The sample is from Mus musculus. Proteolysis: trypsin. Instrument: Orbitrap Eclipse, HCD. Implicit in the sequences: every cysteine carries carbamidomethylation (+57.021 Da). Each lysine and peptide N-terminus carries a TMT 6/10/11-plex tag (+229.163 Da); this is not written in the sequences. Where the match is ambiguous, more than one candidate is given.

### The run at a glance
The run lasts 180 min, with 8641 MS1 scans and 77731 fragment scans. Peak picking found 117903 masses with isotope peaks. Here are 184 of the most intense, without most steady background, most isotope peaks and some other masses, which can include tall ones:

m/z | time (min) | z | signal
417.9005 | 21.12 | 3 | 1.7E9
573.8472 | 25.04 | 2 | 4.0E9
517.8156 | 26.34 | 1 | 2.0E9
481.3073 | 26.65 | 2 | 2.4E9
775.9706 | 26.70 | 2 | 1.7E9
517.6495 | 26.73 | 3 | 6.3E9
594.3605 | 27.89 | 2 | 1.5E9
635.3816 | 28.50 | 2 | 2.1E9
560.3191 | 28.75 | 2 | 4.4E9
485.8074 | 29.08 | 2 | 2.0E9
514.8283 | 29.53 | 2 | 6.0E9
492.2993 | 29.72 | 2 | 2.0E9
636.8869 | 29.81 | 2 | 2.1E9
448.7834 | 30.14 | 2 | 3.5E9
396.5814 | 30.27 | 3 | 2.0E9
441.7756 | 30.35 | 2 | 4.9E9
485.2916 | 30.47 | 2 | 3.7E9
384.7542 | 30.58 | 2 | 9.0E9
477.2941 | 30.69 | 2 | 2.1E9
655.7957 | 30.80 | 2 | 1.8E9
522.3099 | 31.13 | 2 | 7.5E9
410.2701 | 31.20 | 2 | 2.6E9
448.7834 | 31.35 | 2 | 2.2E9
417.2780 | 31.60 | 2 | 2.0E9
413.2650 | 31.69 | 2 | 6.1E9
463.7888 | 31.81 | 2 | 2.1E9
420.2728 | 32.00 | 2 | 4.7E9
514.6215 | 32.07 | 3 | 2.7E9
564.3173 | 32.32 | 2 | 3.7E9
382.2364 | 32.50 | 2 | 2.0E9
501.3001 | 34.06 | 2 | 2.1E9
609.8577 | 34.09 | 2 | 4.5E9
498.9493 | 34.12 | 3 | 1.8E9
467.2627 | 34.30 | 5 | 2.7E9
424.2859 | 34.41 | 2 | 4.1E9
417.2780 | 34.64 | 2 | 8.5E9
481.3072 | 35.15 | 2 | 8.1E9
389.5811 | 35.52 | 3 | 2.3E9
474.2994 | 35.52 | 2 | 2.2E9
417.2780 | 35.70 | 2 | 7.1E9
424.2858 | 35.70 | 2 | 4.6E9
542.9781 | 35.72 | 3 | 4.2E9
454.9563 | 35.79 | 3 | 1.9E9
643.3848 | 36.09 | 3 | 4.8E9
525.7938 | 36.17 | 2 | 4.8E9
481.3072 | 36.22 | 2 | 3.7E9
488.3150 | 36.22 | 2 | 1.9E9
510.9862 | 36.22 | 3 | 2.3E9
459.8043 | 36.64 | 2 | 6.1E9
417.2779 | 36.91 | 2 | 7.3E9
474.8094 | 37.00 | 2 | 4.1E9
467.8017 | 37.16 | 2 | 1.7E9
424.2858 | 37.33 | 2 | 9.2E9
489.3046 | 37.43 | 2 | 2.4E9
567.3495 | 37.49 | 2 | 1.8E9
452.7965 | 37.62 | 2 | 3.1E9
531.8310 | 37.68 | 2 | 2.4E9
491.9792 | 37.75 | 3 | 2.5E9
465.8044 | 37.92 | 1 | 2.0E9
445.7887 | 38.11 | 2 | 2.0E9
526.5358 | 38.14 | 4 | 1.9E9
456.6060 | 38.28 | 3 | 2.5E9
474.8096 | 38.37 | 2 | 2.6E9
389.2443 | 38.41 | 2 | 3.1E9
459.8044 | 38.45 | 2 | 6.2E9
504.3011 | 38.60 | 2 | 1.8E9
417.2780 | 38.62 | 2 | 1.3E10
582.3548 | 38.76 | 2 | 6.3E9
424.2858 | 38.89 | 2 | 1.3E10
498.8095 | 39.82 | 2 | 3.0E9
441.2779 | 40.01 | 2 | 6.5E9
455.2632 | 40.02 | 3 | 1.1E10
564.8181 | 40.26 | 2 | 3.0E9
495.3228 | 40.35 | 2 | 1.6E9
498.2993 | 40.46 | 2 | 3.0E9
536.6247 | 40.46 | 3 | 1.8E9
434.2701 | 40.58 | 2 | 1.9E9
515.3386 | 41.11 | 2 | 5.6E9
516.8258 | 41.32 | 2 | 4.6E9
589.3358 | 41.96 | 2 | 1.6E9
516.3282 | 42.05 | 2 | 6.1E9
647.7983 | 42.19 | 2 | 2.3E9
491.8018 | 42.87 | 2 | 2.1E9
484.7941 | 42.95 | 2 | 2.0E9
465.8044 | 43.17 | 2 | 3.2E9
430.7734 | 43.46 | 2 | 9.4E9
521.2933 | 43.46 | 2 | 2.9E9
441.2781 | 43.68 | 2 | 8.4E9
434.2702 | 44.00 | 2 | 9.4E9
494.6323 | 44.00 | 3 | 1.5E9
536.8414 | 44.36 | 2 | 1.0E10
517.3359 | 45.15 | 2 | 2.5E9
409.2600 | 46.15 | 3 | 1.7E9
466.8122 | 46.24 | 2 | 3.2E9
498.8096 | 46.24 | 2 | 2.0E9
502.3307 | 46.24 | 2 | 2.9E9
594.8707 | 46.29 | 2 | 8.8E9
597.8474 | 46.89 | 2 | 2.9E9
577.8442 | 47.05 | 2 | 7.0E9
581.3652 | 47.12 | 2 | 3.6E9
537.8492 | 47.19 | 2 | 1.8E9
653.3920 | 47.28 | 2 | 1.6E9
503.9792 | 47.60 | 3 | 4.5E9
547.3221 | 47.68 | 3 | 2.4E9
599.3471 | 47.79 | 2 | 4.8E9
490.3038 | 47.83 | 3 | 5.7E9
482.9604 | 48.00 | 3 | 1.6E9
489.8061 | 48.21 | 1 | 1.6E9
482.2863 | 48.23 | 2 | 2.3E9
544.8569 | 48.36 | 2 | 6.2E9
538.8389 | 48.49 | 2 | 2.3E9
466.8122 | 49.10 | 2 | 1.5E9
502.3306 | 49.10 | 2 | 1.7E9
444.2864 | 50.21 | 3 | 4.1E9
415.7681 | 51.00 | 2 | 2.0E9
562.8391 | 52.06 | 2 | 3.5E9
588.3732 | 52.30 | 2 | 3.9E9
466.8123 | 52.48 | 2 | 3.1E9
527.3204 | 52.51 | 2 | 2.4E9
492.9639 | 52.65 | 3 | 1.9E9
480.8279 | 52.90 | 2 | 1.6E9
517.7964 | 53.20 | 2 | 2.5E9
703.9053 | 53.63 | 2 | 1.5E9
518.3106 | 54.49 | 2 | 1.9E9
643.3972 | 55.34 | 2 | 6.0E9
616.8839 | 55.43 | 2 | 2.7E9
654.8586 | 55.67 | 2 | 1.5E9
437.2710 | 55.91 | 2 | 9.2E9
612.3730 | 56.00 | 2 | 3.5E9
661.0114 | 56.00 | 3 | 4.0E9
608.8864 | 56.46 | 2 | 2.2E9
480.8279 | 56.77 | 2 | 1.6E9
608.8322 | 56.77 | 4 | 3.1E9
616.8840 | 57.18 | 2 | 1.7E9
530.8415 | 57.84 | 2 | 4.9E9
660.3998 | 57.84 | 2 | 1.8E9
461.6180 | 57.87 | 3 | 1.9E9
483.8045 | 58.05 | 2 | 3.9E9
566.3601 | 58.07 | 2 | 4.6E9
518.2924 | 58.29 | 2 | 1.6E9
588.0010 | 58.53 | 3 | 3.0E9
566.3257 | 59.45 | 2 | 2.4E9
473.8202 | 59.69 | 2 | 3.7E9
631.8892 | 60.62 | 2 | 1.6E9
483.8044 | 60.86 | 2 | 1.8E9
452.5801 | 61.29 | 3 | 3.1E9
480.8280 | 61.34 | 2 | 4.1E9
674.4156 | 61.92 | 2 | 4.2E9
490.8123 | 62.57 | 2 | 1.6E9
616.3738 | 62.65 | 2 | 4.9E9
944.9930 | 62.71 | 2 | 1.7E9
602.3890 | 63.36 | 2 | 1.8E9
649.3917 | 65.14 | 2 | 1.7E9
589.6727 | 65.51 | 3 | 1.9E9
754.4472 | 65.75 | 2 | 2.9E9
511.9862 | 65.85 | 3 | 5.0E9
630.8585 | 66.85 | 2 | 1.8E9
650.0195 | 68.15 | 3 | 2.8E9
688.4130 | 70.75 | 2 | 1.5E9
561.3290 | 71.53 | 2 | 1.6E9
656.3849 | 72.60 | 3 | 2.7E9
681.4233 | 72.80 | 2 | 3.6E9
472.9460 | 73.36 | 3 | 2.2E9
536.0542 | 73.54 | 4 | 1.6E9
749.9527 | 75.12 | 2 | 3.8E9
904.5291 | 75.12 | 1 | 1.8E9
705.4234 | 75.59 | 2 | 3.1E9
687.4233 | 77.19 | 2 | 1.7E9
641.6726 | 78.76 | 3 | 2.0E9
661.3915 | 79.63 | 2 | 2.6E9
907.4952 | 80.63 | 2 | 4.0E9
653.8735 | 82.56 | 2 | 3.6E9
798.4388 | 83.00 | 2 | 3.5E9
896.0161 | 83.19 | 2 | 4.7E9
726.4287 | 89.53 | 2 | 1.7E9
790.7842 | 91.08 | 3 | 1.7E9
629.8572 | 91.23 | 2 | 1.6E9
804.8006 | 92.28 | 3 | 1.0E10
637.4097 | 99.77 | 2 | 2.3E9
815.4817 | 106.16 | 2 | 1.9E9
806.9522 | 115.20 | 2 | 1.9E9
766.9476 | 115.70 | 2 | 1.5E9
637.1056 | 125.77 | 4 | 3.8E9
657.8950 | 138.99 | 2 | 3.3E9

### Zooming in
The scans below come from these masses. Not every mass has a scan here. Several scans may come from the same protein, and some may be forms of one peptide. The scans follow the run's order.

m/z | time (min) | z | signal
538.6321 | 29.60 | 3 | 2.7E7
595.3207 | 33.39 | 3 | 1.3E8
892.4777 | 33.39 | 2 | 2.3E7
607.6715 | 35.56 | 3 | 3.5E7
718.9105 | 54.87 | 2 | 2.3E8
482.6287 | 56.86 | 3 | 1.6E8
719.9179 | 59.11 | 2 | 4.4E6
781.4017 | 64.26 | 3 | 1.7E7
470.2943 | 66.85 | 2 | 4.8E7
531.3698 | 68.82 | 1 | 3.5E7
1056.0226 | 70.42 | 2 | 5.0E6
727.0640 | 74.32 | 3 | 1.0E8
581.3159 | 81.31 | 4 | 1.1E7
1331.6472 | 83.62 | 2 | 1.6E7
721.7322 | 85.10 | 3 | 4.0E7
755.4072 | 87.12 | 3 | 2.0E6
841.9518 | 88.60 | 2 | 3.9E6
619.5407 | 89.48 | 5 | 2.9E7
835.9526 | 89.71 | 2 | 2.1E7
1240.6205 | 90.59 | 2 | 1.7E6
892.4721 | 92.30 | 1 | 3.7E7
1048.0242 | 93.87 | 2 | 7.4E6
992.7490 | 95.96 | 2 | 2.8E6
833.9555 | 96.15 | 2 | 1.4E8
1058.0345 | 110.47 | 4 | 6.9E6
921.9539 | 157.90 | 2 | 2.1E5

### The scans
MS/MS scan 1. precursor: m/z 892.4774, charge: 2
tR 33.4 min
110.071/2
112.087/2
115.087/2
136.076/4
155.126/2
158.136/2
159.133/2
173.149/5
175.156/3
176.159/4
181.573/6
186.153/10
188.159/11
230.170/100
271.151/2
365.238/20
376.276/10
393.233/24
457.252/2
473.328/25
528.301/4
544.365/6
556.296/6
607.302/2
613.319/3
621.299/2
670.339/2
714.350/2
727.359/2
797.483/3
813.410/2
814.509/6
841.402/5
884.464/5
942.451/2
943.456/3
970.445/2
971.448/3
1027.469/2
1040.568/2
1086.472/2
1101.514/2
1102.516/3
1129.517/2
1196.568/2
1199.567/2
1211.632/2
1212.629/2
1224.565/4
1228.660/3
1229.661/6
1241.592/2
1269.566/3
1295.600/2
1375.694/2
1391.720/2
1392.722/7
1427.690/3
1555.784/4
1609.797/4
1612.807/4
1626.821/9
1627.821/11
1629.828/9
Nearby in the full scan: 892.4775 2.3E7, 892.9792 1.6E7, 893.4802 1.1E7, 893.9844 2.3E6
Identified fragments: {"230.170": "cleaved tag", "473.328": "y2", "393.233": "b1", "365.238": "a1", "376.276": "y1", "814.509": "y6", "544.365": "y3", "556.296": "b2", "841.402": "b6", "136.076": "immonium Y", "528.301": "a2", "613.319": "b3", "797.483": "y6-NH3", "1228.660": "y11", "1391.720": "y12", "670.339": "b4", "1212.629": "y11-NH3 isotope", "112.087": "immonium R-NH3", "970.445": "b7", "813.410": "a6", "727.359": "b5", "1211.632": "y11-NH3", "271.151": "GGR internal", "1027.469": "b8", "942.451": "a7", "1040.568": "y8-NH3"}
Hits:
1) YYGGGNEGGRAPK (confident, 99%)

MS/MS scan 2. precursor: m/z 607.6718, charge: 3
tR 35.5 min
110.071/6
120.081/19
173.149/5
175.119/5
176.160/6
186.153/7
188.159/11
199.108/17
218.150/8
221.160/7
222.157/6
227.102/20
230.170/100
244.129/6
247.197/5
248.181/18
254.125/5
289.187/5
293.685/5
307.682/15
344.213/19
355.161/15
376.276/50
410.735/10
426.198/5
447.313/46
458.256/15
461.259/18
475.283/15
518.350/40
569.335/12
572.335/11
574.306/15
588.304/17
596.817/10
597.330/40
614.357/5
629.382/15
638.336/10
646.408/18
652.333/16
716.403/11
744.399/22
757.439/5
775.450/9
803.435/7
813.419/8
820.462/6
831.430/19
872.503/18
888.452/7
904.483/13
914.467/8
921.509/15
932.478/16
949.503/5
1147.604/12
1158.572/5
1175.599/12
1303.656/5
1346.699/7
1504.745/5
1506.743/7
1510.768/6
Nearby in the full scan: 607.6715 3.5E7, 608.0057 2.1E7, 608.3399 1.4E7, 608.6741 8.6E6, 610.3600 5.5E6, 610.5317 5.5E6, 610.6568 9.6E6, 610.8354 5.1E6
Identified fragments: {"230.170": "cleaved tag", "376.276": "y1", "447.313": "y2", "518.350": "y3", "597.330": "b3-NH3", "744.399": "b4-NH3", "227.102": "PE internal", "831.430": "b5-NH3", "344.213": "b1", "120.081": "immonium F", "646.408": "y4", "872.503": "y6", "588.304": "b8^2", "199.108": "TP internal", "932.478": "b6-NH3", "652.333": "b9^2", "355.161": "PEQ internal", "629.382": "y4-NH3", "307.682": "b3^2", "458.256": "b2", "921.509": "a6", "1147.604": "a8", "1175.599": "b8", "775.450": "y5", "426.198": "PEQA internal", "1158.572": "b8-NH3", "949.503": "b6", "757.439": "y5-H2O", "1303.656": "b9", "614.357": "b3"}
Hits:
1) NNRFSTPEQAAK (confident, 99%)

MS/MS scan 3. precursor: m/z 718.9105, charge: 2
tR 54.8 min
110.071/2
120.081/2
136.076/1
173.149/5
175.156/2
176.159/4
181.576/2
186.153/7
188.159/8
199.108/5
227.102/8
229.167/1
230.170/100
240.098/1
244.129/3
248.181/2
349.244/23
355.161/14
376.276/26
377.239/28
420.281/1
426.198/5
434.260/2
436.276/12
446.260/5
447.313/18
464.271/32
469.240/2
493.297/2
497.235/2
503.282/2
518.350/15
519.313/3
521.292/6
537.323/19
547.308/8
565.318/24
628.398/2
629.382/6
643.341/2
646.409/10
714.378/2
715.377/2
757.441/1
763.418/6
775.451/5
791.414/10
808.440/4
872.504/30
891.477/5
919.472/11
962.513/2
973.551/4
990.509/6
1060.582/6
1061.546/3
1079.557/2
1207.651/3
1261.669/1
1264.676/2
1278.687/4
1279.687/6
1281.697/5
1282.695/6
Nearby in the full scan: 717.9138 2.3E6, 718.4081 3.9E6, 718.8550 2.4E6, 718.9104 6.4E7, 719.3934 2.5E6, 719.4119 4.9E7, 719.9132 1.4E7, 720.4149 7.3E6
Against scan 2, this peptide measures about 384.19 Da lighter. Recurring here: that scan's y1, y2, y3, y4, y5 and y6. Moved by the same mass: that scan's b6 to 565.318 (b3 here), b8 to 791.414 (b5 here), b9 to 919.472 (b6 here).
Identified fragments: {"230.170": "cleaved tag", "464.271": "b2", "872.504": "y6", "377.239": "b1", "376.276": "y1", "565.318": "b3", "349.244": "a1", "537.323": "a3", "447.313": "y2", "518.350": "y3", "355.161": "PEQ internal", "436.276": "a2", "919.472": "b6", "646.409": "y4", "791.414": "b5", "227.102": "PE internal", "547.308": "b3-H2O", "1060.582": "y8", "990.509": "b7", "763.418": "a5", "629.382": "y4-NH3", "426.198": "PEQA internal", "775.451": "y5", "446.260": "b2-H2O", "891.477": "a6", "199.108": "TP internal", "973.551": "y7", "1061.546": "b8", "120.081": "immonium F", "962.513": "a7", "497.235": "PEQAA internal", "628.398": "y4-H2O", "757.441": "y5-H2O"}
Hits:
1) FSTPEQAAK (confident, 99%)

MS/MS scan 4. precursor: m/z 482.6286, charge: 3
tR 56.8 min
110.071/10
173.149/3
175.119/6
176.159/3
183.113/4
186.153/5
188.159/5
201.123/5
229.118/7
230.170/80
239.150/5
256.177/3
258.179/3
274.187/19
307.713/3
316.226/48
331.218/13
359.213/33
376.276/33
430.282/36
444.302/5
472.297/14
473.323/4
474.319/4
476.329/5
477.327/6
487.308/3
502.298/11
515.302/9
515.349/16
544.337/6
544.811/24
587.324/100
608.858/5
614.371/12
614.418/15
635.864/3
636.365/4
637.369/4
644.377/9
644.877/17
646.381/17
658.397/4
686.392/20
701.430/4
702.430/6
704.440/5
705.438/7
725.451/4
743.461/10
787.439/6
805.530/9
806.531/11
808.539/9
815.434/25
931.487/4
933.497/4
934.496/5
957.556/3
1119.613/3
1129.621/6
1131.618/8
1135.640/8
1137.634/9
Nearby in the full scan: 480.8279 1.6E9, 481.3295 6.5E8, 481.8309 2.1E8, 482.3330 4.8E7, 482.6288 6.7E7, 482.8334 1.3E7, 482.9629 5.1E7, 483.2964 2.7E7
Identified fragments: {"587.324": "b3", "230.170": "cleaved tag", "316.226": "y3^2", "430.282": "y5^2", "376.276": "y1", "359.213": "b1", "815.434": "b5", "686.392": "b4", "515.349": "y2-NH3", "614.418": "y3-NH3", "472.297": "b2", "331.218": "a1", "743.461": "y4-NH3", "229.118": "ID internal", "544.337": "y7^2", "787.439": "a5", "444.302": "a2", "201.123": "ID-CO internal", "658.397": "a4", "258.179": "y2-NH3^2", "307.713": "y3-NH3^2", "256.177": "VR internal", "957.556": "y6-NH3"}
Hits:
1) EIDVEVRK (confident, 99%)

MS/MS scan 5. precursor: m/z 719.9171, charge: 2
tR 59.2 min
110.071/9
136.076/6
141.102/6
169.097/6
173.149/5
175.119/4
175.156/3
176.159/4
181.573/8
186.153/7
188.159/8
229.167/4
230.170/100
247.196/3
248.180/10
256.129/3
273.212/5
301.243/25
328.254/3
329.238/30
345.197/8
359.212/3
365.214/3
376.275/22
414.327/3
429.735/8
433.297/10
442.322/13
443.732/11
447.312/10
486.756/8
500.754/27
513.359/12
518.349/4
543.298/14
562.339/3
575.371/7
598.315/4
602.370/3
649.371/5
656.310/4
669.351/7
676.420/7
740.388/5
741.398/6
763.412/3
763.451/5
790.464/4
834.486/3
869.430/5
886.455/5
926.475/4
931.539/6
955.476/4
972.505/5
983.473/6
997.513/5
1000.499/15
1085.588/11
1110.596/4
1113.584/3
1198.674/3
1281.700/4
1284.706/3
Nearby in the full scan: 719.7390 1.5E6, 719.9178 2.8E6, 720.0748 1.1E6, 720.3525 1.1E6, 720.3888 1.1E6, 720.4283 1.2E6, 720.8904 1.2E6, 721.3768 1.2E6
Identified fragments: {"230.170": "cleaved tag", "329.238": "b1", "301.243": "a1", "376.275": "y1", "442.322": "b2", "513.359": "b3", "433.297": "y2", "676.420": "b4", "136.076": "immonium Y", "649.371": "y4", "997.513": "y7", "790.464": "b5", "926.475": "y6", "1110.596": "y8", "562.339": "y3", "763.412": "y5", "414.327": "a2"}
Hits:
1) VIAYNSEGK (confident, 99%)

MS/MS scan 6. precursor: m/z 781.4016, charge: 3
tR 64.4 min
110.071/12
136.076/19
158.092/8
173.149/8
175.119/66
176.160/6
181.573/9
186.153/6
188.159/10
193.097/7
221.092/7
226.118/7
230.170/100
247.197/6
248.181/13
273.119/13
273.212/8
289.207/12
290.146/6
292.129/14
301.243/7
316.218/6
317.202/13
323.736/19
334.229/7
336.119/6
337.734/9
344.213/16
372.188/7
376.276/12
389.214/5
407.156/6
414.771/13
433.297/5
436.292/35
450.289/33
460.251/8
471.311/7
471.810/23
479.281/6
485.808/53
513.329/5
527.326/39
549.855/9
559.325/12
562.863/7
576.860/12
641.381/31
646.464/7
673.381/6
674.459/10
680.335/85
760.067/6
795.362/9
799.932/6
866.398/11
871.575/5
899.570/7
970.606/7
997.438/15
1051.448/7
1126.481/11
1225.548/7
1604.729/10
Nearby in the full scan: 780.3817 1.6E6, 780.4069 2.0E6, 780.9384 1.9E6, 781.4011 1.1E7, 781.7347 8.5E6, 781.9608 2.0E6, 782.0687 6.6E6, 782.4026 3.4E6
Identified fragments: {"230.170": "cleaved tag", "680.335": "y6", "175.119": "y1", "485.808": "b6^2", "450.289": "b5^2", "136.076": "immonium Y", "997.438": "y9", "292.129": "GYA internal", "317.202": "b1", "273.119": "y2-NH3", "414.771": "b4^2", "559.325": "b7^2", "289.207": "a1", "1126.481": "y10", "866.398": "y8", "674.459": "b2", "1604.729": "y16-CH4SO", "795.362": "y7", "337.734": "b2^2", "158.092": "y1-NH3", "460.251": "y4", "372.188": "y3-NH3", "221.092": "GY internal", "1225.548": "y11", "226.118": "PGA internal", "646.464": "a2", "970.606": "b6", "193.097": "GY-CO internal", "899.570": "b5", "673.381": "b9^2", "336.119": "DGY internal", "760.067": "precursor-CH4SO^3", "290.146": "y2", "407.156": "ADGY internal", "871.575": "a5", "389.214": "y3"}
Hits:
1) SKPGAAM(ox)VEMADGYAVDR (confident, 99%)

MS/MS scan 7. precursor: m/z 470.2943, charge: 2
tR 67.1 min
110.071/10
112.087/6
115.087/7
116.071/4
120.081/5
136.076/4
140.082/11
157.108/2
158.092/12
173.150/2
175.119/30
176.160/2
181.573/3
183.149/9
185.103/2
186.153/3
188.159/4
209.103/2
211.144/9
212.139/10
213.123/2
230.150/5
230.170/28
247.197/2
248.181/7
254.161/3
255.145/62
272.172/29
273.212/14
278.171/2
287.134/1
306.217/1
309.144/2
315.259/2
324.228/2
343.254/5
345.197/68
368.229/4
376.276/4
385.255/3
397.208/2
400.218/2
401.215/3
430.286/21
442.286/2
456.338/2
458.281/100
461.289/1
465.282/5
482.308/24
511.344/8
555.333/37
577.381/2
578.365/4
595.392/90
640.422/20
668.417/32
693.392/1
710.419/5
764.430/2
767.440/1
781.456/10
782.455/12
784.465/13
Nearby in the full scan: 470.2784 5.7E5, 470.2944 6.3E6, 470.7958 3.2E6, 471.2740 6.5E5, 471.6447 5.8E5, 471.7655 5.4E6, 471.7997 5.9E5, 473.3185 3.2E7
Identified fragments: none
Hits: unknown

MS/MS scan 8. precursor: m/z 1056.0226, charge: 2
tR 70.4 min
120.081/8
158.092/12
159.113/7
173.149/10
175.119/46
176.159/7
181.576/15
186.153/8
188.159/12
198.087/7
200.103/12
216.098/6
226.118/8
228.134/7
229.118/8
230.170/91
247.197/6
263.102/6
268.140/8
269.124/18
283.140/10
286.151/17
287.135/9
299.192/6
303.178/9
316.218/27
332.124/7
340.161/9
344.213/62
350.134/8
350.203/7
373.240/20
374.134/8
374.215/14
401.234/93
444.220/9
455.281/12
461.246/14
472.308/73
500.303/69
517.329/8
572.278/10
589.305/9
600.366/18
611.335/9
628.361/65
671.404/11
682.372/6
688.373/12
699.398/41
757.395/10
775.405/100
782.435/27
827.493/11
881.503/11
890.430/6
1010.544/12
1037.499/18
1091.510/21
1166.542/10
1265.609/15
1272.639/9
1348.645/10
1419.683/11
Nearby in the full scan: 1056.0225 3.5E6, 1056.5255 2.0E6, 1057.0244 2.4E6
Identified fragments: {"775.405": "y7", "401.234": "b2", "230.170": "cleaved tag", "472.308": "a3", "500.303": "b3", "628.361": "b4", "344.213": "b1", "175.119": "y1", "699.398": "b5", "316.218": "a1", "782.435": "b6-CH4SO", "373.240": "a2", "600.366": "a4", "269.124": "QSA-H2O internal", "1037.499": "y9", "286.151": "y2-NH3", "1265.609": "y11", "461.246": "y4", "374.215": "y3", "158.092": "y1-NH3", "200.103": "QA internal", "1010.544": "b8-CH4SO", "688.373": "y6", "881.503": "b7-CH4SO", "671.404": "a5", "1419.683": "y13-CH4SO", "1166.542": "y10", "1348.645": "y12-CH4SO", "572.278": "y5-NH3", "757.395": "y7-H2O", "1272.639": "b10-CH4SO", "303.178": "y2", "611.335": "b4-NH3", "287.135": "QSA internal", "589.305": "y5", "444.220": "y4-NH3", "120.081": "immonium F", "350.134": "FDS internal", "229.118": "VE internal", "198.087": "QS-H2O internal", "332.124": "FDS-H2O internal", "228.134": "VQ internal", "216.098": "QS internal", "682.372": "b5-NH3", "890.430": "y8", "263.102": "FD internal"}
Hits:
1) NGVQAM(ox)VEFDSVQSAQR (confident, 99%)

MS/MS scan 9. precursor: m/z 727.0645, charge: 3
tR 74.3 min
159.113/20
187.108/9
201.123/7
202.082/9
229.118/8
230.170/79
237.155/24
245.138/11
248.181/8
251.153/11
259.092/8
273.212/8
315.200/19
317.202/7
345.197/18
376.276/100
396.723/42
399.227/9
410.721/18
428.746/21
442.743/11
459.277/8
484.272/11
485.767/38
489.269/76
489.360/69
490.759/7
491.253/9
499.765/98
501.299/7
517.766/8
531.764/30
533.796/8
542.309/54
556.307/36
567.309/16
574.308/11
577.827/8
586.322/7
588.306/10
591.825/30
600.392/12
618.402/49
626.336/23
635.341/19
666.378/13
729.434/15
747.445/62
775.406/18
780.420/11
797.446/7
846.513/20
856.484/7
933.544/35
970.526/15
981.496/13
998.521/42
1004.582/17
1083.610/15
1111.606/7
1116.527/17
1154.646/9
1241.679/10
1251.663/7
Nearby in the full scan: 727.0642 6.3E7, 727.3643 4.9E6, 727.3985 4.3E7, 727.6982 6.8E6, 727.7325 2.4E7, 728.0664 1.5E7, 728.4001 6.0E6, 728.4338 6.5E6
Identified fragments: {"376.276": "y1", "230.170": "cleaved tag", "489.360": "y2", "747.445": "y4", "618.402": "y3", "998.521": "b7-CH4SO", "933.544": "y6", "531.764": "b7^2", "846.513": "y5", "345.197": "b1", "1004.582": "y7", "729.434": "y4-H2O", "600.392": "y3-H2O", "251.153": "b2^2", "484.272": "b2-NH3", "588.306": "b8^2", "1111.606": "b8-CH4SO", "317.202": "a1", "501.299": "b2", "797.446": "b5-CH4SO"}
Hits:
1) DRM(ox)VNSNLASVEELK (confident, 99%)

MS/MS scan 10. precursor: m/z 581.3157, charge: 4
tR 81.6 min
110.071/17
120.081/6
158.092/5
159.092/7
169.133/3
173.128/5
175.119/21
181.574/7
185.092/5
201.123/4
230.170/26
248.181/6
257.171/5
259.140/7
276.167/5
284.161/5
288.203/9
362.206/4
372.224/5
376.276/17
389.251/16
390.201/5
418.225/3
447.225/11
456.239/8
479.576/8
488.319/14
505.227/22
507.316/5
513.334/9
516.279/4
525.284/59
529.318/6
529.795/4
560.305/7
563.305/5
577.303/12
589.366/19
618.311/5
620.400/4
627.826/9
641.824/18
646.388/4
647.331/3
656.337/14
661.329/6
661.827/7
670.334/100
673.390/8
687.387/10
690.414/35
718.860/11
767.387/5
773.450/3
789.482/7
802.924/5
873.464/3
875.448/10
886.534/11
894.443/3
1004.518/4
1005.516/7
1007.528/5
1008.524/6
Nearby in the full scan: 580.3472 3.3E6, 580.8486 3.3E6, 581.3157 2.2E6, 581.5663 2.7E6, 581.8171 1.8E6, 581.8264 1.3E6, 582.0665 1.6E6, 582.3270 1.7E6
Identified fragments: {"670.334": "b9^2", "690.414": "y6", "230.170": "cleaved tag", "505.227": "b2", "175.119": "y1", "589.366": "y5", "641.824": "b8^2", "110.071": "immonium H", "389.251": "y3", "488.319": "y4", "577.303": "b7^2", "886.534": "y8", "447.225": "b9^3", "718.860": "b10^2", "673.390": "y6-NH3", "479.576": "b10^3", "456.239": "b5^2", "259.140": "y2-NH3", "661.827": "b9-NH3^2", "789.482": "y7", "1008.524": "b6-NH3 isotope", "661.329": "b9-H2O^2", "767.387": "b11^2", "1007.528": "b6-NH3", "173.128": "VT-CO internal", "276.167": "y2", "372.224": "y3-NH3", "618.311": "b3", "158.092": "y1-NH3", "390.201": "b1", "201.123": "VT internal", "362.206": "a1", "894.443": "b5-NH3"}
Hits:
1) CDLHRLEEGPPVTTVLTR (confident, 99%)

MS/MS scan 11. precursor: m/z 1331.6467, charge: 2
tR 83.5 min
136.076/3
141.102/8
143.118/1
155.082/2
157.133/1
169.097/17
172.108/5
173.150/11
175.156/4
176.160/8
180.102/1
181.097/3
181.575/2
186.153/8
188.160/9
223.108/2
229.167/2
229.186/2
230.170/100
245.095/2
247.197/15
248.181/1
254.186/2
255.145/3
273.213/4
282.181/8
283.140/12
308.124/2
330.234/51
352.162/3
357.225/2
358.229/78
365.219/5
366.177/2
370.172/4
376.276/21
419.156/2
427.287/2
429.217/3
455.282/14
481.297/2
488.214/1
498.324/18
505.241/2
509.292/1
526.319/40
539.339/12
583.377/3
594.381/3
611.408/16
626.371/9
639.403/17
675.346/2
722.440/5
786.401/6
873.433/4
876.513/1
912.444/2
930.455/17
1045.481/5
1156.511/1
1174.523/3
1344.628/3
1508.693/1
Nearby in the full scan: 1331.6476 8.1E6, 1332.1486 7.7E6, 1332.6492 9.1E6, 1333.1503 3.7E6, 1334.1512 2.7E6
Identified fragments: {"230.170": "cleaved tag", "358.229": "b1", "330.234": "a1", "526.319": "b3", "376.276": "y1", "498.324": "a3", "639.403": "b4", "930.455": "y6", "169.097": "PA internal", "611.408": "a4", "455.282": "b2", "283.140": "PGQ internal", "539.339": "y2", "626.371": "y3", "282.181": "PAI internal", "141.102": "PA-CO internal", "786.401": "y4", "1045.481": "y7", "722.440": "b5-CH4SO", "370.172": "PGQS internal", "873.433": "y5", "429.217": "PAIM(ox) internal", "1344.628": "y10", "1174.523": "y8", "136.076": "immonium Y", "155.082": "PG internal", "308.124": "SYG internal", "245.095": "M(ox)P internal", "427.287": "a2", "912.444": "y6-H2O", "509.292": "b3-NH3", "876.513": "b7-CH4SO", "1156.511": "y8-H2O"}
Hits:
1) QPAIM(ox)PGQSYGLEDGSCSYK (confident, 99%)

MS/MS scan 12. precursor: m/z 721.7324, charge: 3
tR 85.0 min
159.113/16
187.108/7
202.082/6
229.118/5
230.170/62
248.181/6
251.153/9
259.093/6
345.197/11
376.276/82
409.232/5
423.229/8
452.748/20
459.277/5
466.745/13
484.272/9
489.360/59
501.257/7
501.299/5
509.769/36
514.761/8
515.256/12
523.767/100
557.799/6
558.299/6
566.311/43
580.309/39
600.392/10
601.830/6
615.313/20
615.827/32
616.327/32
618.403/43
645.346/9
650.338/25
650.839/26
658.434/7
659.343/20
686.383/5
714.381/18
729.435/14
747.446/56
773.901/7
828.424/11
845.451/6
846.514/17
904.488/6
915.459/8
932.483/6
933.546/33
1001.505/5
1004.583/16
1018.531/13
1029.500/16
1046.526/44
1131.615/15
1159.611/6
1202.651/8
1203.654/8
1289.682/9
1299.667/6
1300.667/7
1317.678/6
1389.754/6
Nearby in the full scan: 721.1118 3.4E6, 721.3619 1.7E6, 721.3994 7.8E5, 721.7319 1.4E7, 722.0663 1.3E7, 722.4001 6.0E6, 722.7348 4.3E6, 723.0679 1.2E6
Against scan 9, this peptide measures about 16.00 Da lighter. Recurring here: that scan's b2^2, y1, y2, y3, y4, y5, y6 and y7. Shifted by that mass, divided by the ion's charge: scan 9's b7^2 to 523.767, b8^2 to 580.309.
Identified fragments: {"523.767": "b7^2", "376.276": "y1", "230.170": "cleaved tag", "489.360": "y2", "747.446": "y4", "1046.526": "b7", "618.403": "y3", "580.309": "b8^2", "933.546": "y6", "616.327": "b9^2 isotope", "615.827": "b9^2", "650.839": "b10-H2O^2 isotope", "650.338": "b10-H2O^2", "615.313": "b3-NH3", "659.343": "b10^2", "714.381": "b4-NH3", "846.514": "y5", "1004.583": "y7", "1029.500": "b7-NH3", "159.113": "SV-CO internal", "1131.615": "a8", "729.435": "y4-H2O", "1018.531": "a7", "466.745": "b6^2", "515.256": "b7-NH3^2", "345.197": "b1", "828.424": "b5-NH3", "600.392": "y3-H2O", "251.153": "b2^2", "1289.682": "a10", "484.272": "b2-NH3", "514.761": "b7-H2O^2", "423.229": "b5^2", "915.459": "b6-NH3", "187.108": "SV internal", "501.257": "RMVN internal", "1300.667": "b10-H2O isotope", "202.082": "NS internal", "1159.611": "b8", "845.451": "b5", "932.483": "b6", "1299.667": "b10-H2O", "904.488": "a6", "1317.678": "b10", "259.093": "EE internal", "229.118": "VE internal", "501.299": "b2"}
Hits:
1) DRMVNSNLASVEELK (confident, 99%)

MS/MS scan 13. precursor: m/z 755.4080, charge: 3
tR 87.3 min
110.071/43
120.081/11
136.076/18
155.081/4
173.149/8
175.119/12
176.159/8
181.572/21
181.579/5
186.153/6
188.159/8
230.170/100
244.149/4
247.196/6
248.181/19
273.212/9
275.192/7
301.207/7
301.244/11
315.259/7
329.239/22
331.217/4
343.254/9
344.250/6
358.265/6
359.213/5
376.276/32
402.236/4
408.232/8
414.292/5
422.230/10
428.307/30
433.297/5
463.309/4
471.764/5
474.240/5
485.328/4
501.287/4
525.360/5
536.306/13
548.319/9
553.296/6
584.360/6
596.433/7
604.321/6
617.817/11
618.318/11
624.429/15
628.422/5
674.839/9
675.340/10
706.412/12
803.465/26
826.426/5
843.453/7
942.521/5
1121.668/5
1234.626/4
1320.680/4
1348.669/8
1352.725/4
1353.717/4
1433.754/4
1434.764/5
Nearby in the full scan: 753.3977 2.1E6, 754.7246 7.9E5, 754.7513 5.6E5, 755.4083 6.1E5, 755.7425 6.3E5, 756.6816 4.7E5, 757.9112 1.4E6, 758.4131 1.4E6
Identified fragments: {"230.170": "cleaved tag", "376.276": "y1", "803.465": "y5", "136.076": "immonium Y", "536.306": "y2", "706.412": "y4", "618.318": "b8^2 isotope", "617.817": "b8^2", "422.230": "b5^2", "675.340": "b9^2 isotope", "674.839": "b9^2", "1348.669": "b9", "843.453": "b5", "553.296": "b7^2", "358.265": "y1-H2O", "471.764": "b6^2", "942.521": "b6", "826.426": "b5-NH3", "1320.680": "a9", "1234.626": "b8", "402.236": "y5^2"}
Hits:
1) RQAEEVYENIPGLCK (confident, 99%)

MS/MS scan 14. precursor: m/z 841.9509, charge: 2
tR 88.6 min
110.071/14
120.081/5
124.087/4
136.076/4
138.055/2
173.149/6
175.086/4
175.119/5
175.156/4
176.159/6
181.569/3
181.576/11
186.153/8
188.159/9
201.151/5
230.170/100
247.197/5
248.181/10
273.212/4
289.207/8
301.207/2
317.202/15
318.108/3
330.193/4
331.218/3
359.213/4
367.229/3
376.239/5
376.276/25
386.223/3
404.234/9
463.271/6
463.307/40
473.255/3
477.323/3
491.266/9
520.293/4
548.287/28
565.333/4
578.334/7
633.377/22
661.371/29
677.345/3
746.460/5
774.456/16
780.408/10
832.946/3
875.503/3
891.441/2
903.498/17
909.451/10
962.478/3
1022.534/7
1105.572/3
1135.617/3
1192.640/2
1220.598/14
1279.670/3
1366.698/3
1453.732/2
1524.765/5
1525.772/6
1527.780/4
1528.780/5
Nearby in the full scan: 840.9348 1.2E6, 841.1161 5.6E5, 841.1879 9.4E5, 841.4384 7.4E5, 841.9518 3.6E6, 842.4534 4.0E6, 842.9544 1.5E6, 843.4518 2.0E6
Identified fragments: {"230.170": "cleaved tag", "463.307": "y2", "661.371": "b5", "548.287": "b4", "376.276": "y1", "633.377": "a5", "903.498": "b7", "774.456": "b6", "317.202": "b1", "1220.598": "b9", "780.408": "y4", "909.451": "y5", "491.266": "b3", "404.234": "b2", "289.207": "a1", "1022.534": "y6", "578.334": "y3", "463.271": "a3", "746.460": "a6", "376.239": "a2", "520.293": "a4", "1105.572": "b8", "1279.670": "y9", "875.503": "a7", "832.946": "precursor-H2O^2", "1366.698": "y10", "1135.617": "y7", "318.108": "W(ox)D internal", "386.223": "b2-H2O", "473.255": "b3-H2O", "891.441": "y5-H2O", "1192.640": "y8"}
Hits:
1) SSSGLLEW(ox)DSK (probable, 90%)

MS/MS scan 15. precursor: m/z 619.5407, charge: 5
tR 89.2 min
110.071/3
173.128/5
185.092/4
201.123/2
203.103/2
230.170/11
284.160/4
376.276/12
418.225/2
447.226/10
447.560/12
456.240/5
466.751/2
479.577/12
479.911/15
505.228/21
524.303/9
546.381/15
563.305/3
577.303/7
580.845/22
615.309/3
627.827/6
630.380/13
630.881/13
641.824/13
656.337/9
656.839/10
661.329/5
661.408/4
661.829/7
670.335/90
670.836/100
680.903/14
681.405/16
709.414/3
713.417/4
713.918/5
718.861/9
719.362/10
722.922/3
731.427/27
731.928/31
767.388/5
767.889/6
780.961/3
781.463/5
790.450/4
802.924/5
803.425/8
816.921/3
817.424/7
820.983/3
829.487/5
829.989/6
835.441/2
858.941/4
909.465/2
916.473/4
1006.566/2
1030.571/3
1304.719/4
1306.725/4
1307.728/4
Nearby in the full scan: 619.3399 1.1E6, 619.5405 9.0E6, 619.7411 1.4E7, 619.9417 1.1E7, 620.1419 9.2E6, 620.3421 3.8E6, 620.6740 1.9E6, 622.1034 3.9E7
Relative to scan 10, the neutral mass is about 771.43 Da heavier. Recurring here: that scan's b5^2, b7^2, b8^2, b9^2, b9^3, b10^2, b10^3 and b11^2.
Identified fragments: {"670.836": "b9^2 isotope", "670.335": "b9^2", "731.928": "y11^2 isotope", "731.427": "y11^2", "580.845": "y8^2", "505.228": "b2", "681.405": "y10^2 isotope", "546.381": "y3", "479.911": "b10^3 isotope", "680.903": "y10^2", "630.881": "y9^2 isotope", "641.824": "b8^2", "630.380": "y9^2", "479.577": "b10^3", "376.276": "y1", "447.560": "b9^3 isotope", "230.170": "cleaved tag", "447.226": "b9^3", "719.362": "b10^2 isotope", "524.303": "y7^2", "718.861": "b10^2", "661.829": "b9-H2O^2 isotope", "577.303": "b7^2", "817.424": "b12^2 isotope", "767.889": "b11^2 isotope", "829.989": "y13^2 isotope", "767.388": "b11^2", "173.128": "VT-CO internal", "456.240": "b5^2", "661.329": "b9-H2O^2", "829.487": "y13^2", "781.463": "y12^2 isotope", "790.450": "y5", "661.408": "y4", "185.092": "TT-H2O internal", "816.921": "b12^2", "110.071": "immonium H", "780.961": "y12^2", "1030.571": "y7-NH3", "203.103": "TT internal", "201.123": "VT internal"}
Hits:
1) CDLHRLEEGPPVTTVLTREDGLK (confident, 99%)

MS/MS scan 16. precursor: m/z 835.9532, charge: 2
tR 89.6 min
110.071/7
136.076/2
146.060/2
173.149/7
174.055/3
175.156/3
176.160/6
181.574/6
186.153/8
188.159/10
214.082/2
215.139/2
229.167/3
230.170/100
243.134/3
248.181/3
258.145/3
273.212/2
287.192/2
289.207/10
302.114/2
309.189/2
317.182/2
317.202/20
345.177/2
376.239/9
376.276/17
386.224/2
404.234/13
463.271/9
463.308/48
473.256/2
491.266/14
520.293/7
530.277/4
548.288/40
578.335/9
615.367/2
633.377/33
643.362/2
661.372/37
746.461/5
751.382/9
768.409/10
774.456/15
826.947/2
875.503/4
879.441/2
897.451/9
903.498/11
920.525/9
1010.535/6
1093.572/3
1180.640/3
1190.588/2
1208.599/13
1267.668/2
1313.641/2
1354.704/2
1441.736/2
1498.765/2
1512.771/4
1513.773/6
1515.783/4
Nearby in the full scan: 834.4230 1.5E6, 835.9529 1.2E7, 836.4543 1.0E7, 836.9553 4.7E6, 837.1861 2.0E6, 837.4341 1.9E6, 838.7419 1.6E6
Relative to scan 14, this peptide measures about 12.00 Da lighter. Recurring here: that scan's b3, b4, b5, b6, b7, y1, y2 and y3. Moved by the same mass: that scan's b8 to 1093.572, b9 to 1208.599, y4 to 768.409, y5 to 897.451, y6 to 1010.535.
Identified fragments: {"230.170": "cleaved tag", "463.308": "y2", "548.288": "b4", "661.372": "b5", "633.377": "a5", "317.202": "b1", "376.276": "y1", "774.456": "b6", "491.266": "b3", "404.234": "b2", "1208.599": "b9", "903.498": "b7", "289.207": "a1", "768.409": "y4", "463.271": "a3", "897.451": "y5", "578.335": "y3", "751.382": "y4-NH3", "376.239": "a2", "520.293": "a4", "1010.535": "y6", "746.461": "a6", "530.277": "b4-H2O", "875.503": "a7", "1093.572": "b8", "1180.640": "y8", "243.134": "LE internal", "258.145": "SGL internal", "879.441": "y5-H2O", "1354.704": "y10", "473.256": "b3-H2O", "345.177": "SSGL internal", "826.947": "precursor-H2O^2", "1267.668": "y9", "386.224": "b2-H2O", "215.139": "LE-CO internal", "1190.588": "b9-H2O", "643.362": "b5-H2O"}
Hits:
1) SSSGLLEW(kyn)DSK (probable, 90%)

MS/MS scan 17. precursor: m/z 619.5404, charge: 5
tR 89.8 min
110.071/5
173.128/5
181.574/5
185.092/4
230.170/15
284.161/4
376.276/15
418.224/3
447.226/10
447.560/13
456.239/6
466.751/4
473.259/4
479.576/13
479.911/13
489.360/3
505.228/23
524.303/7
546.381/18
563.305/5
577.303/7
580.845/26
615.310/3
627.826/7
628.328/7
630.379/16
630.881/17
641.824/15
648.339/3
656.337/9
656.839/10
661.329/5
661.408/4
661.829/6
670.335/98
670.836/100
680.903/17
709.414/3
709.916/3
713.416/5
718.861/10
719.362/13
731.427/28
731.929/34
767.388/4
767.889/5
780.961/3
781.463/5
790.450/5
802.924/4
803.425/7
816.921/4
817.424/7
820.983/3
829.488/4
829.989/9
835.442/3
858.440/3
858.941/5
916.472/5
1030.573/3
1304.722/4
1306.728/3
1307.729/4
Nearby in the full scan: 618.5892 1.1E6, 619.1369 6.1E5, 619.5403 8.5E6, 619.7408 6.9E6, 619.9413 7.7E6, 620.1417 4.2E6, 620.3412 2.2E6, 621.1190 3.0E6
Same precursor as scan 15. Shared peaks include that scan's y5, y7^2, y8^2, y9^2, y10^2, y11^2, y12^2 and y13^2.
Identified fragments: {"670.836": "b9^2 isotope", "670.335": "b9^2", "731.929": "y11^2 isotope", "731.427": "y11^2", "580.845": "y8^2", "505.228": "b2", "546.381": "y3", "680.903": "y10^2", "630.881": "y9^2 isotope", "630.379": "y9^2", "230.170": "cleaved tag", "376.276": "y1", "641.824": "b8^2", "479.911": "b10^3 isotope", "447.560": "b9^3 isotope", "479.576": "b10^3", "719.362": "b10^2 isotope", "447.226": "b9^3", "718.861": "b10^2", "524.303": "y7^2", "577.303": "b7^2", "817.424": "b12^2 isotope", "661.829": "b9-H2O^2 isotope", "456.239": "b5^2", "661.329": "b9-H2O^2", "767.889": "b11^2 isotope", "790.450": "y5", "110.071": "immonium H", "781.463": "y12^2 isotope", "858.941": "b13-H2O^2 isotope", "829.488": "y13^2", "816.921": "b12^2", "767.388": "b11^2", "661.408": "y4", "858.440": "b13-H2O^2", "489.360": "y2", "780.961": "y12^2", "1030.573": "y7-NH3"}
Hits:
1) CDLHRLEEGPPVTTVLTREDGLK (confident, 99%)

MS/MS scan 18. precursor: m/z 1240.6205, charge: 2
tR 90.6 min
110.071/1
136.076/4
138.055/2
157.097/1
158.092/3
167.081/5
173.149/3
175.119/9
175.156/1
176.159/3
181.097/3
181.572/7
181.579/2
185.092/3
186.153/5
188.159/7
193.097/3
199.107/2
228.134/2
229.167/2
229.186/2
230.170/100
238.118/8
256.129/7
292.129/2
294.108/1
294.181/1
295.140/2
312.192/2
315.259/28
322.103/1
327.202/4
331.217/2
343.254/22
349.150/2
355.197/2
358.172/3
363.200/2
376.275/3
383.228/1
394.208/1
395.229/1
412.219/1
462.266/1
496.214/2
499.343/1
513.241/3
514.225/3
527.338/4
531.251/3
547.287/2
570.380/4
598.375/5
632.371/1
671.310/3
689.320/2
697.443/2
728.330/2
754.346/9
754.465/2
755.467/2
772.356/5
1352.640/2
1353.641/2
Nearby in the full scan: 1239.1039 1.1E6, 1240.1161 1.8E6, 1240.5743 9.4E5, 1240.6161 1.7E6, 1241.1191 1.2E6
Identified fragments: {"230.170": "cleaved tag", "175.119": "y1", "136.076": "immonium Y", "158.092": "y1-NH3", "331.217": "b1", "728.330": "y6-H2O", "632.371": "b4", "110.071": "immonium H"}
Hits:
1) TLSTDAVQYHLQM(ox)EDRNGR as its M+1 isotope (possible, 40%)

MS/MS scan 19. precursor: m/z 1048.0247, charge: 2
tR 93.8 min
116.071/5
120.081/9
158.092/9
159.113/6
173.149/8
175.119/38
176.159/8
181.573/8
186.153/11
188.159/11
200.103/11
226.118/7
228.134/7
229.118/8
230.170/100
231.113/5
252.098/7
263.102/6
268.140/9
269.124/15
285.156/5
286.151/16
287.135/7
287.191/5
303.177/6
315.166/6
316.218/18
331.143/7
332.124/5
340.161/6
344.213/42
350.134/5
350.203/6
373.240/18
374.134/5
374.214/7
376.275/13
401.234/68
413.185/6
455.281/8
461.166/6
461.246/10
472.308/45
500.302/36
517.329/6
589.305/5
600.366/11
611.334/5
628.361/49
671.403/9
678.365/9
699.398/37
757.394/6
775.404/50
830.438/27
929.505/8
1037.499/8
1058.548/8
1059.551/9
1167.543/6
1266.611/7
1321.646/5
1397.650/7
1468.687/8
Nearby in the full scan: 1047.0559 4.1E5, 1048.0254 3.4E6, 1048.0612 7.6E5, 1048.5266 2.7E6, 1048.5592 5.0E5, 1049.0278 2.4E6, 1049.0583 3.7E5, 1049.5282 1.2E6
Relative to scan 8, the neutral mass is about 16.00 Da lighter. Recurring here: scan 8's b5, y1, y2, y3, y4, y5, y7 and y9.
Identified fragments: {"230.170": "cleaved tag", "401.234": "b2", "775.404": "y7", "628.361": "b4", "472.308": "a3", "344.213": "b1", "175.119": "y1", "699.398": "b5", "500.302": "b3", "830.438": "b6", "373.240": "a2", "316.218": "a1", "286.151": "y2-NH3", "269.124": "QSA-H2O internal", "600.366": "a4", "200.103": "QA internal", "461.246": "y4", "120.081": "immonium F", "1059.551": "b8 isotope", "671.403": "a5", "158.092": "y1-NH3", "1058.548": "b8", "229.118": "VE internal", "1037.499": "y9", "929.505": "b7", "374.214": "y3", "287.135": "QSA internal", "331.143": "QAM internal", "228.134": "VQ internal", "315.166": "SVQ internal", "303.177": "y2", "757.394": "y7-H2O", "263.102": "FD internal", "611.334": "b4-NH3", "332.124": "FDS-H2O internal", "589.305": "y5", "285.156": "GVQ internal", "350.134": "FDS internal"}
Hits:
1) NGVQAMVEFDSVQSAQR (confident, 99%)

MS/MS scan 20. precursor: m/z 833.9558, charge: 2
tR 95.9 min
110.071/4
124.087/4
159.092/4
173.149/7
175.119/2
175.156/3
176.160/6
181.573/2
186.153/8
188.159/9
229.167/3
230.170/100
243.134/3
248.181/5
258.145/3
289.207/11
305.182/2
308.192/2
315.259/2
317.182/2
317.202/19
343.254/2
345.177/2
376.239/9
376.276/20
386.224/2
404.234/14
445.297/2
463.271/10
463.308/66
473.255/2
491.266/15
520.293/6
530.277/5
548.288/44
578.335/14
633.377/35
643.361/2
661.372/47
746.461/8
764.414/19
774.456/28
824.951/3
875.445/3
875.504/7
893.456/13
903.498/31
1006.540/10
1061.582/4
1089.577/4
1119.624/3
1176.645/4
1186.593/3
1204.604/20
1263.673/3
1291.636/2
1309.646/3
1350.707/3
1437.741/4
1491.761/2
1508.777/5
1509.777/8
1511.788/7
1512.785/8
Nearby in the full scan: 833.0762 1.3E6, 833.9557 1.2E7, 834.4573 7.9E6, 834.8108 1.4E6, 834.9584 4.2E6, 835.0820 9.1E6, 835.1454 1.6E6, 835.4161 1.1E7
Compared with scan 16, this peptide measures about 3.99 Da lighter. Recurring here: that scan's b3, b4, b5, b6, b7, y1, y2 and y3. Moved by the same mass: scan 16's b8 to 1089.577, b9 to 1204.604, y4 to 764.414, y5 to 893.456, y6 to 1006.540.
Identified fragments: {"230.170": "cleaved tag", "463.308": "y2", "661.372": "b5", "548.288": "b4", "633.377": "a5", "903.498": "b7", "774.456": "b6", "1204.604": "b9", "376.276": "y1", "764.414": "y4", "317.202": "b1", "491.266": "b3", "404.234": "b2", "578.335": "y3", "893.456": "y5", "289.207": "a1", "463.271": "a3", "1006.540": "y6", "376.239": "a2", "746.461": "a6", "875.504": "a7", "520.293": "a4", "530.277": "b4-H2O", "1089.577": "b8", "1176.645": "y8", "159.092": "immonium W", "1061.582": "a8", "1350.707": "y10", "1263.673": "y9", "875.445": "y5-H2O", "258.145": "SGL internal", "824.951": "precursor-H2O^2", "1186.593": "b9-H2O", "243.134": "LE internal", "1119.624": "y7", "473.255": "b3-H2O", "1291.636": "b10", "386.224": "b2-H2O", "345.177": "SSGL internal", "643.361": "b5-H2O", "445.297": "y2-H2O"}
Hits:
1) SSSGLLEWDSK (confident, 99%)

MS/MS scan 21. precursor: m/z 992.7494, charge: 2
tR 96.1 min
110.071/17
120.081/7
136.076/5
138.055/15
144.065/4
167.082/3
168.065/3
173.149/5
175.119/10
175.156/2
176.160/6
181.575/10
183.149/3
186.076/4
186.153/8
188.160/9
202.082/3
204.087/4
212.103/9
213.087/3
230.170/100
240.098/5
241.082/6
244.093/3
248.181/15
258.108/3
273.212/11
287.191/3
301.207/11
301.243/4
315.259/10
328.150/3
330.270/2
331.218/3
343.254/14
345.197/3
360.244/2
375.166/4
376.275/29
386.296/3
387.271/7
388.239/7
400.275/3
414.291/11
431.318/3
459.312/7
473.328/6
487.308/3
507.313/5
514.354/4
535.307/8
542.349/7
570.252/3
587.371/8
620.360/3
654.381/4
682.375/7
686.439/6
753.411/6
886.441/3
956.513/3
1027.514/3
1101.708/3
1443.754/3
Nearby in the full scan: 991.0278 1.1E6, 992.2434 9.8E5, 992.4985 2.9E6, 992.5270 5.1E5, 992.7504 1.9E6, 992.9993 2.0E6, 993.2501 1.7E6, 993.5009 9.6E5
Identified fragments: none
Hits: no confident match

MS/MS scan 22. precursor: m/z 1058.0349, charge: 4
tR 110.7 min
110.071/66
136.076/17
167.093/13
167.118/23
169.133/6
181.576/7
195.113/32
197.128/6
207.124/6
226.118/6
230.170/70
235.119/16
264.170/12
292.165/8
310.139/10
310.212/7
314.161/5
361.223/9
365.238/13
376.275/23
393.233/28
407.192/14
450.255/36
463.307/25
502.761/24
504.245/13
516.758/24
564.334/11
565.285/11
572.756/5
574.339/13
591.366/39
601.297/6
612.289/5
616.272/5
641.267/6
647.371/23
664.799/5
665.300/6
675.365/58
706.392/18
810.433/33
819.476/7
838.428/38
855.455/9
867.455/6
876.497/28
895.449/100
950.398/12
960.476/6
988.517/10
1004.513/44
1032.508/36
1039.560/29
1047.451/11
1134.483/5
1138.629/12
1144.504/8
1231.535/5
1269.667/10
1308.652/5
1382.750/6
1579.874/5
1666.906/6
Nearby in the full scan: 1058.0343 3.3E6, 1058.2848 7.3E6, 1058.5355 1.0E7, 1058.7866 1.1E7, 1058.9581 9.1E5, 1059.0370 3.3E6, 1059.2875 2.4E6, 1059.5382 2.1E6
Identified fragments: {"895.449": "b6", "230.170": "cleaved tag", "110.071": "immonium H", "675.365": "b4", "1004.513": "a7", "591.366": "y3", "838.428": "b5", "450.255": "b2", "1032.508": "b7", "810.433": "a5", "195.113": "PP internal", "1039.560": "y7", "876.497": "y6", "393.233": "b1", "463.307": "y2", "516.758": "b7^2", "376.275": "y1", "167.118": "PP-CO internal", "647.371": "a4", "706.392": "y4", "136.076": "immonium Y", "235.119": "HP internal", "407.192": "PPPD internal", "504.245": "PPPPD internal", "365.238": "a1", "574.339": "y3-NH3", "1138.629": "y8", "565.285": "b8^2", "310.139": "PPD internal", "1269.667": "y9", "292.165": "PPP internal", "310.212": "PVL internal", "819.476": "y5", "169.133": "PV-CO internal", "867.455": "a6", "197.128": "PV internal", "1382.750": "y10", "601.297": "PPPPPD internal", "207.124": "HP-CO internal", "226.118": "PQ internal"}
Hits:
1) YGPQYGHPPPPPPPPDYGPHADSPVLMVYGLDQSK (confident, 99%)

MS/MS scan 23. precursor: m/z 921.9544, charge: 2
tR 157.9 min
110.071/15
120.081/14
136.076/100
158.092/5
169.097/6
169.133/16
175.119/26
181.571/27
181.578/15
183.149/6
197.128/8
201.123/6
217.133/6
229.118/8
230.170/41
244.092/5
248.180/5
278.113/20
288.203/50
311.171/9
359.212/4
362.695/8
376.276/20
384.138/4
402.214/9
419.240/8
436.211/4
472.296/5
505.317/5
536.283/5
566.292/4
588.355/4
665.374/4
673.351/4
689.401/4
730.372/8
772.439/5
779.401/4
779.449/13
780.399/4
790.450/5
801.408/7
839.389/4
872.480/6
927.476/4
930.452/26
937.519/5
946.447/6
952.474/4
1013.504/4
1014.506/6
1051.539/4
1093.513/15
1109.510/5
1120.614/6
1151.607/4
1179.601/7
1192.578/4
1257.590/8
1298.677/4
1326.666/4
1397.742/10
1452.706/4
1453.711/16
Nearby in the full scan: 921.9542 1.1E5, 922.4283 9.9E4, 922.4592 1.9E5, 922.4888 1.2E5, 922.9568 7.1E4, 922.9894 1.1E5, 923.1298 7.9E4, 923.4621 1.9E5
Identified fragments: none
Hits: no confident match

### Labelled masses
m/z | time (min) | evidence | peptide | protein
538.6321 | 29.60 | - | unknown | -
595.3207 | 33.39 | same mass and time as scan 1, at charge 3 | YYGGGNEGGRAPK | Hnrnpl
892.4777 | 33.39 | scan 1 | YYGGGNEGGRAPK | Hnrnpl
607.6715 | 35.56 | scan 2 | NNRFSTPEQAAK | Hnrnpl
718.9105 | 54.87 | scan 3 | FSTPEQAAK | Hnrnpl
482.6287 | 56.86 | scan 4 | EIDVEVRK | Pdha1
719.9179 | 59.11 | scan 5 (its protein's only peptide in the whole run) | VIAYNSEGK | Fndc3a (rests on one peptide)
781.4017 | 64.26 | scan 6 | SKPGAAM(ox)VEMADGYAVDR | Hnrnpl
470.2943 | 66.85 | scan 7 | unknown | -
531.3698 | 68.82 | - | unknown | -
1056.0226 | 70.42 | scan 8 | NGVQAM(ox)VEFDSVQSAQR | Hnrnpl
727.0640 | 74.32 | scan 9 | DRM(ox)VNSNLASVEELK | Pdha1
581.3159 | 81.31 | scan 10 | CDLHRLEEGPPVTTVLTR | Pdha1
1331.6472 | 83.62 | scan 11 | QPAIM(ox)PGQSYGLEDGSCSYK | Hnrnpl
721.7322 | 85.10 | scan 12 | DRMVNSNLASVEELK | Pdha1
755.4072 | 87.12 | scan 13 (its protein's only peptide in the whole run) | RQAEEVYENIPGLCK | Ranbp6 (rests on one peptide)
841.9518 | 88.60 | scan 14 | SSSGLLEW(ox)DSK | Hnrnpl
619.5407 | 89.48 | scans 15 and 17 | CDLHRLEEGPPVTTVLTREDGLK | Pdha1
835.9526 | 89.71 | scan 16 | SSSGLLEW(kyn)DSK | Hnrnpl
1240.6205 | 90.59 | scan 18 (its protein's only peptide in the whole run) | TLSTDAVQYHLQM(ox)EDRNGR as its M+1 isotope (only a guess) | Fndc3a, if the peptide is right (rests on one peptide)
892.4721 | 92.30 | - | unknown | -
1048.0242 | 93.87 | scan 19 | NGVQAMVEFDSVQSAQR | Hnrnpl
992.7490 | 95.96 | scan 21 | unknown | -
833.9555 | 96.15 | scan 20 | SSSGLLEWDSK | Hnrnpl
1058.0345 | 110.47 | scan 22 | YGPQYGHPPPPPPPPDYGPHADSPVLMVYGLDQSK | Hnrnpl
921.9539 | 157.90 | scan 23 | unknown | -

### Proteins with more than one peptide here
- Scans 1, 2, 3, 6, 8, 11, 14, 16, 19, 20 and 22: 8 peptides of Heterogeneous nuclear ribonucleoprotein L (Hnrnpl, Q8R081). These scans cover residues 47-59, 227-243, 356-390, 414-431, 453-472, 479-490 and 539-549 of its 586 residues.
- Scans 4, 9, 10, 12, 15 and 17: 4 peptides of Pyruvate dehydrogenase E1 component subunit alpha, somatic form, mitochondrial (Pdha1, P35486). These scans cover residues 41-63 and 322-344 of its 390 residues.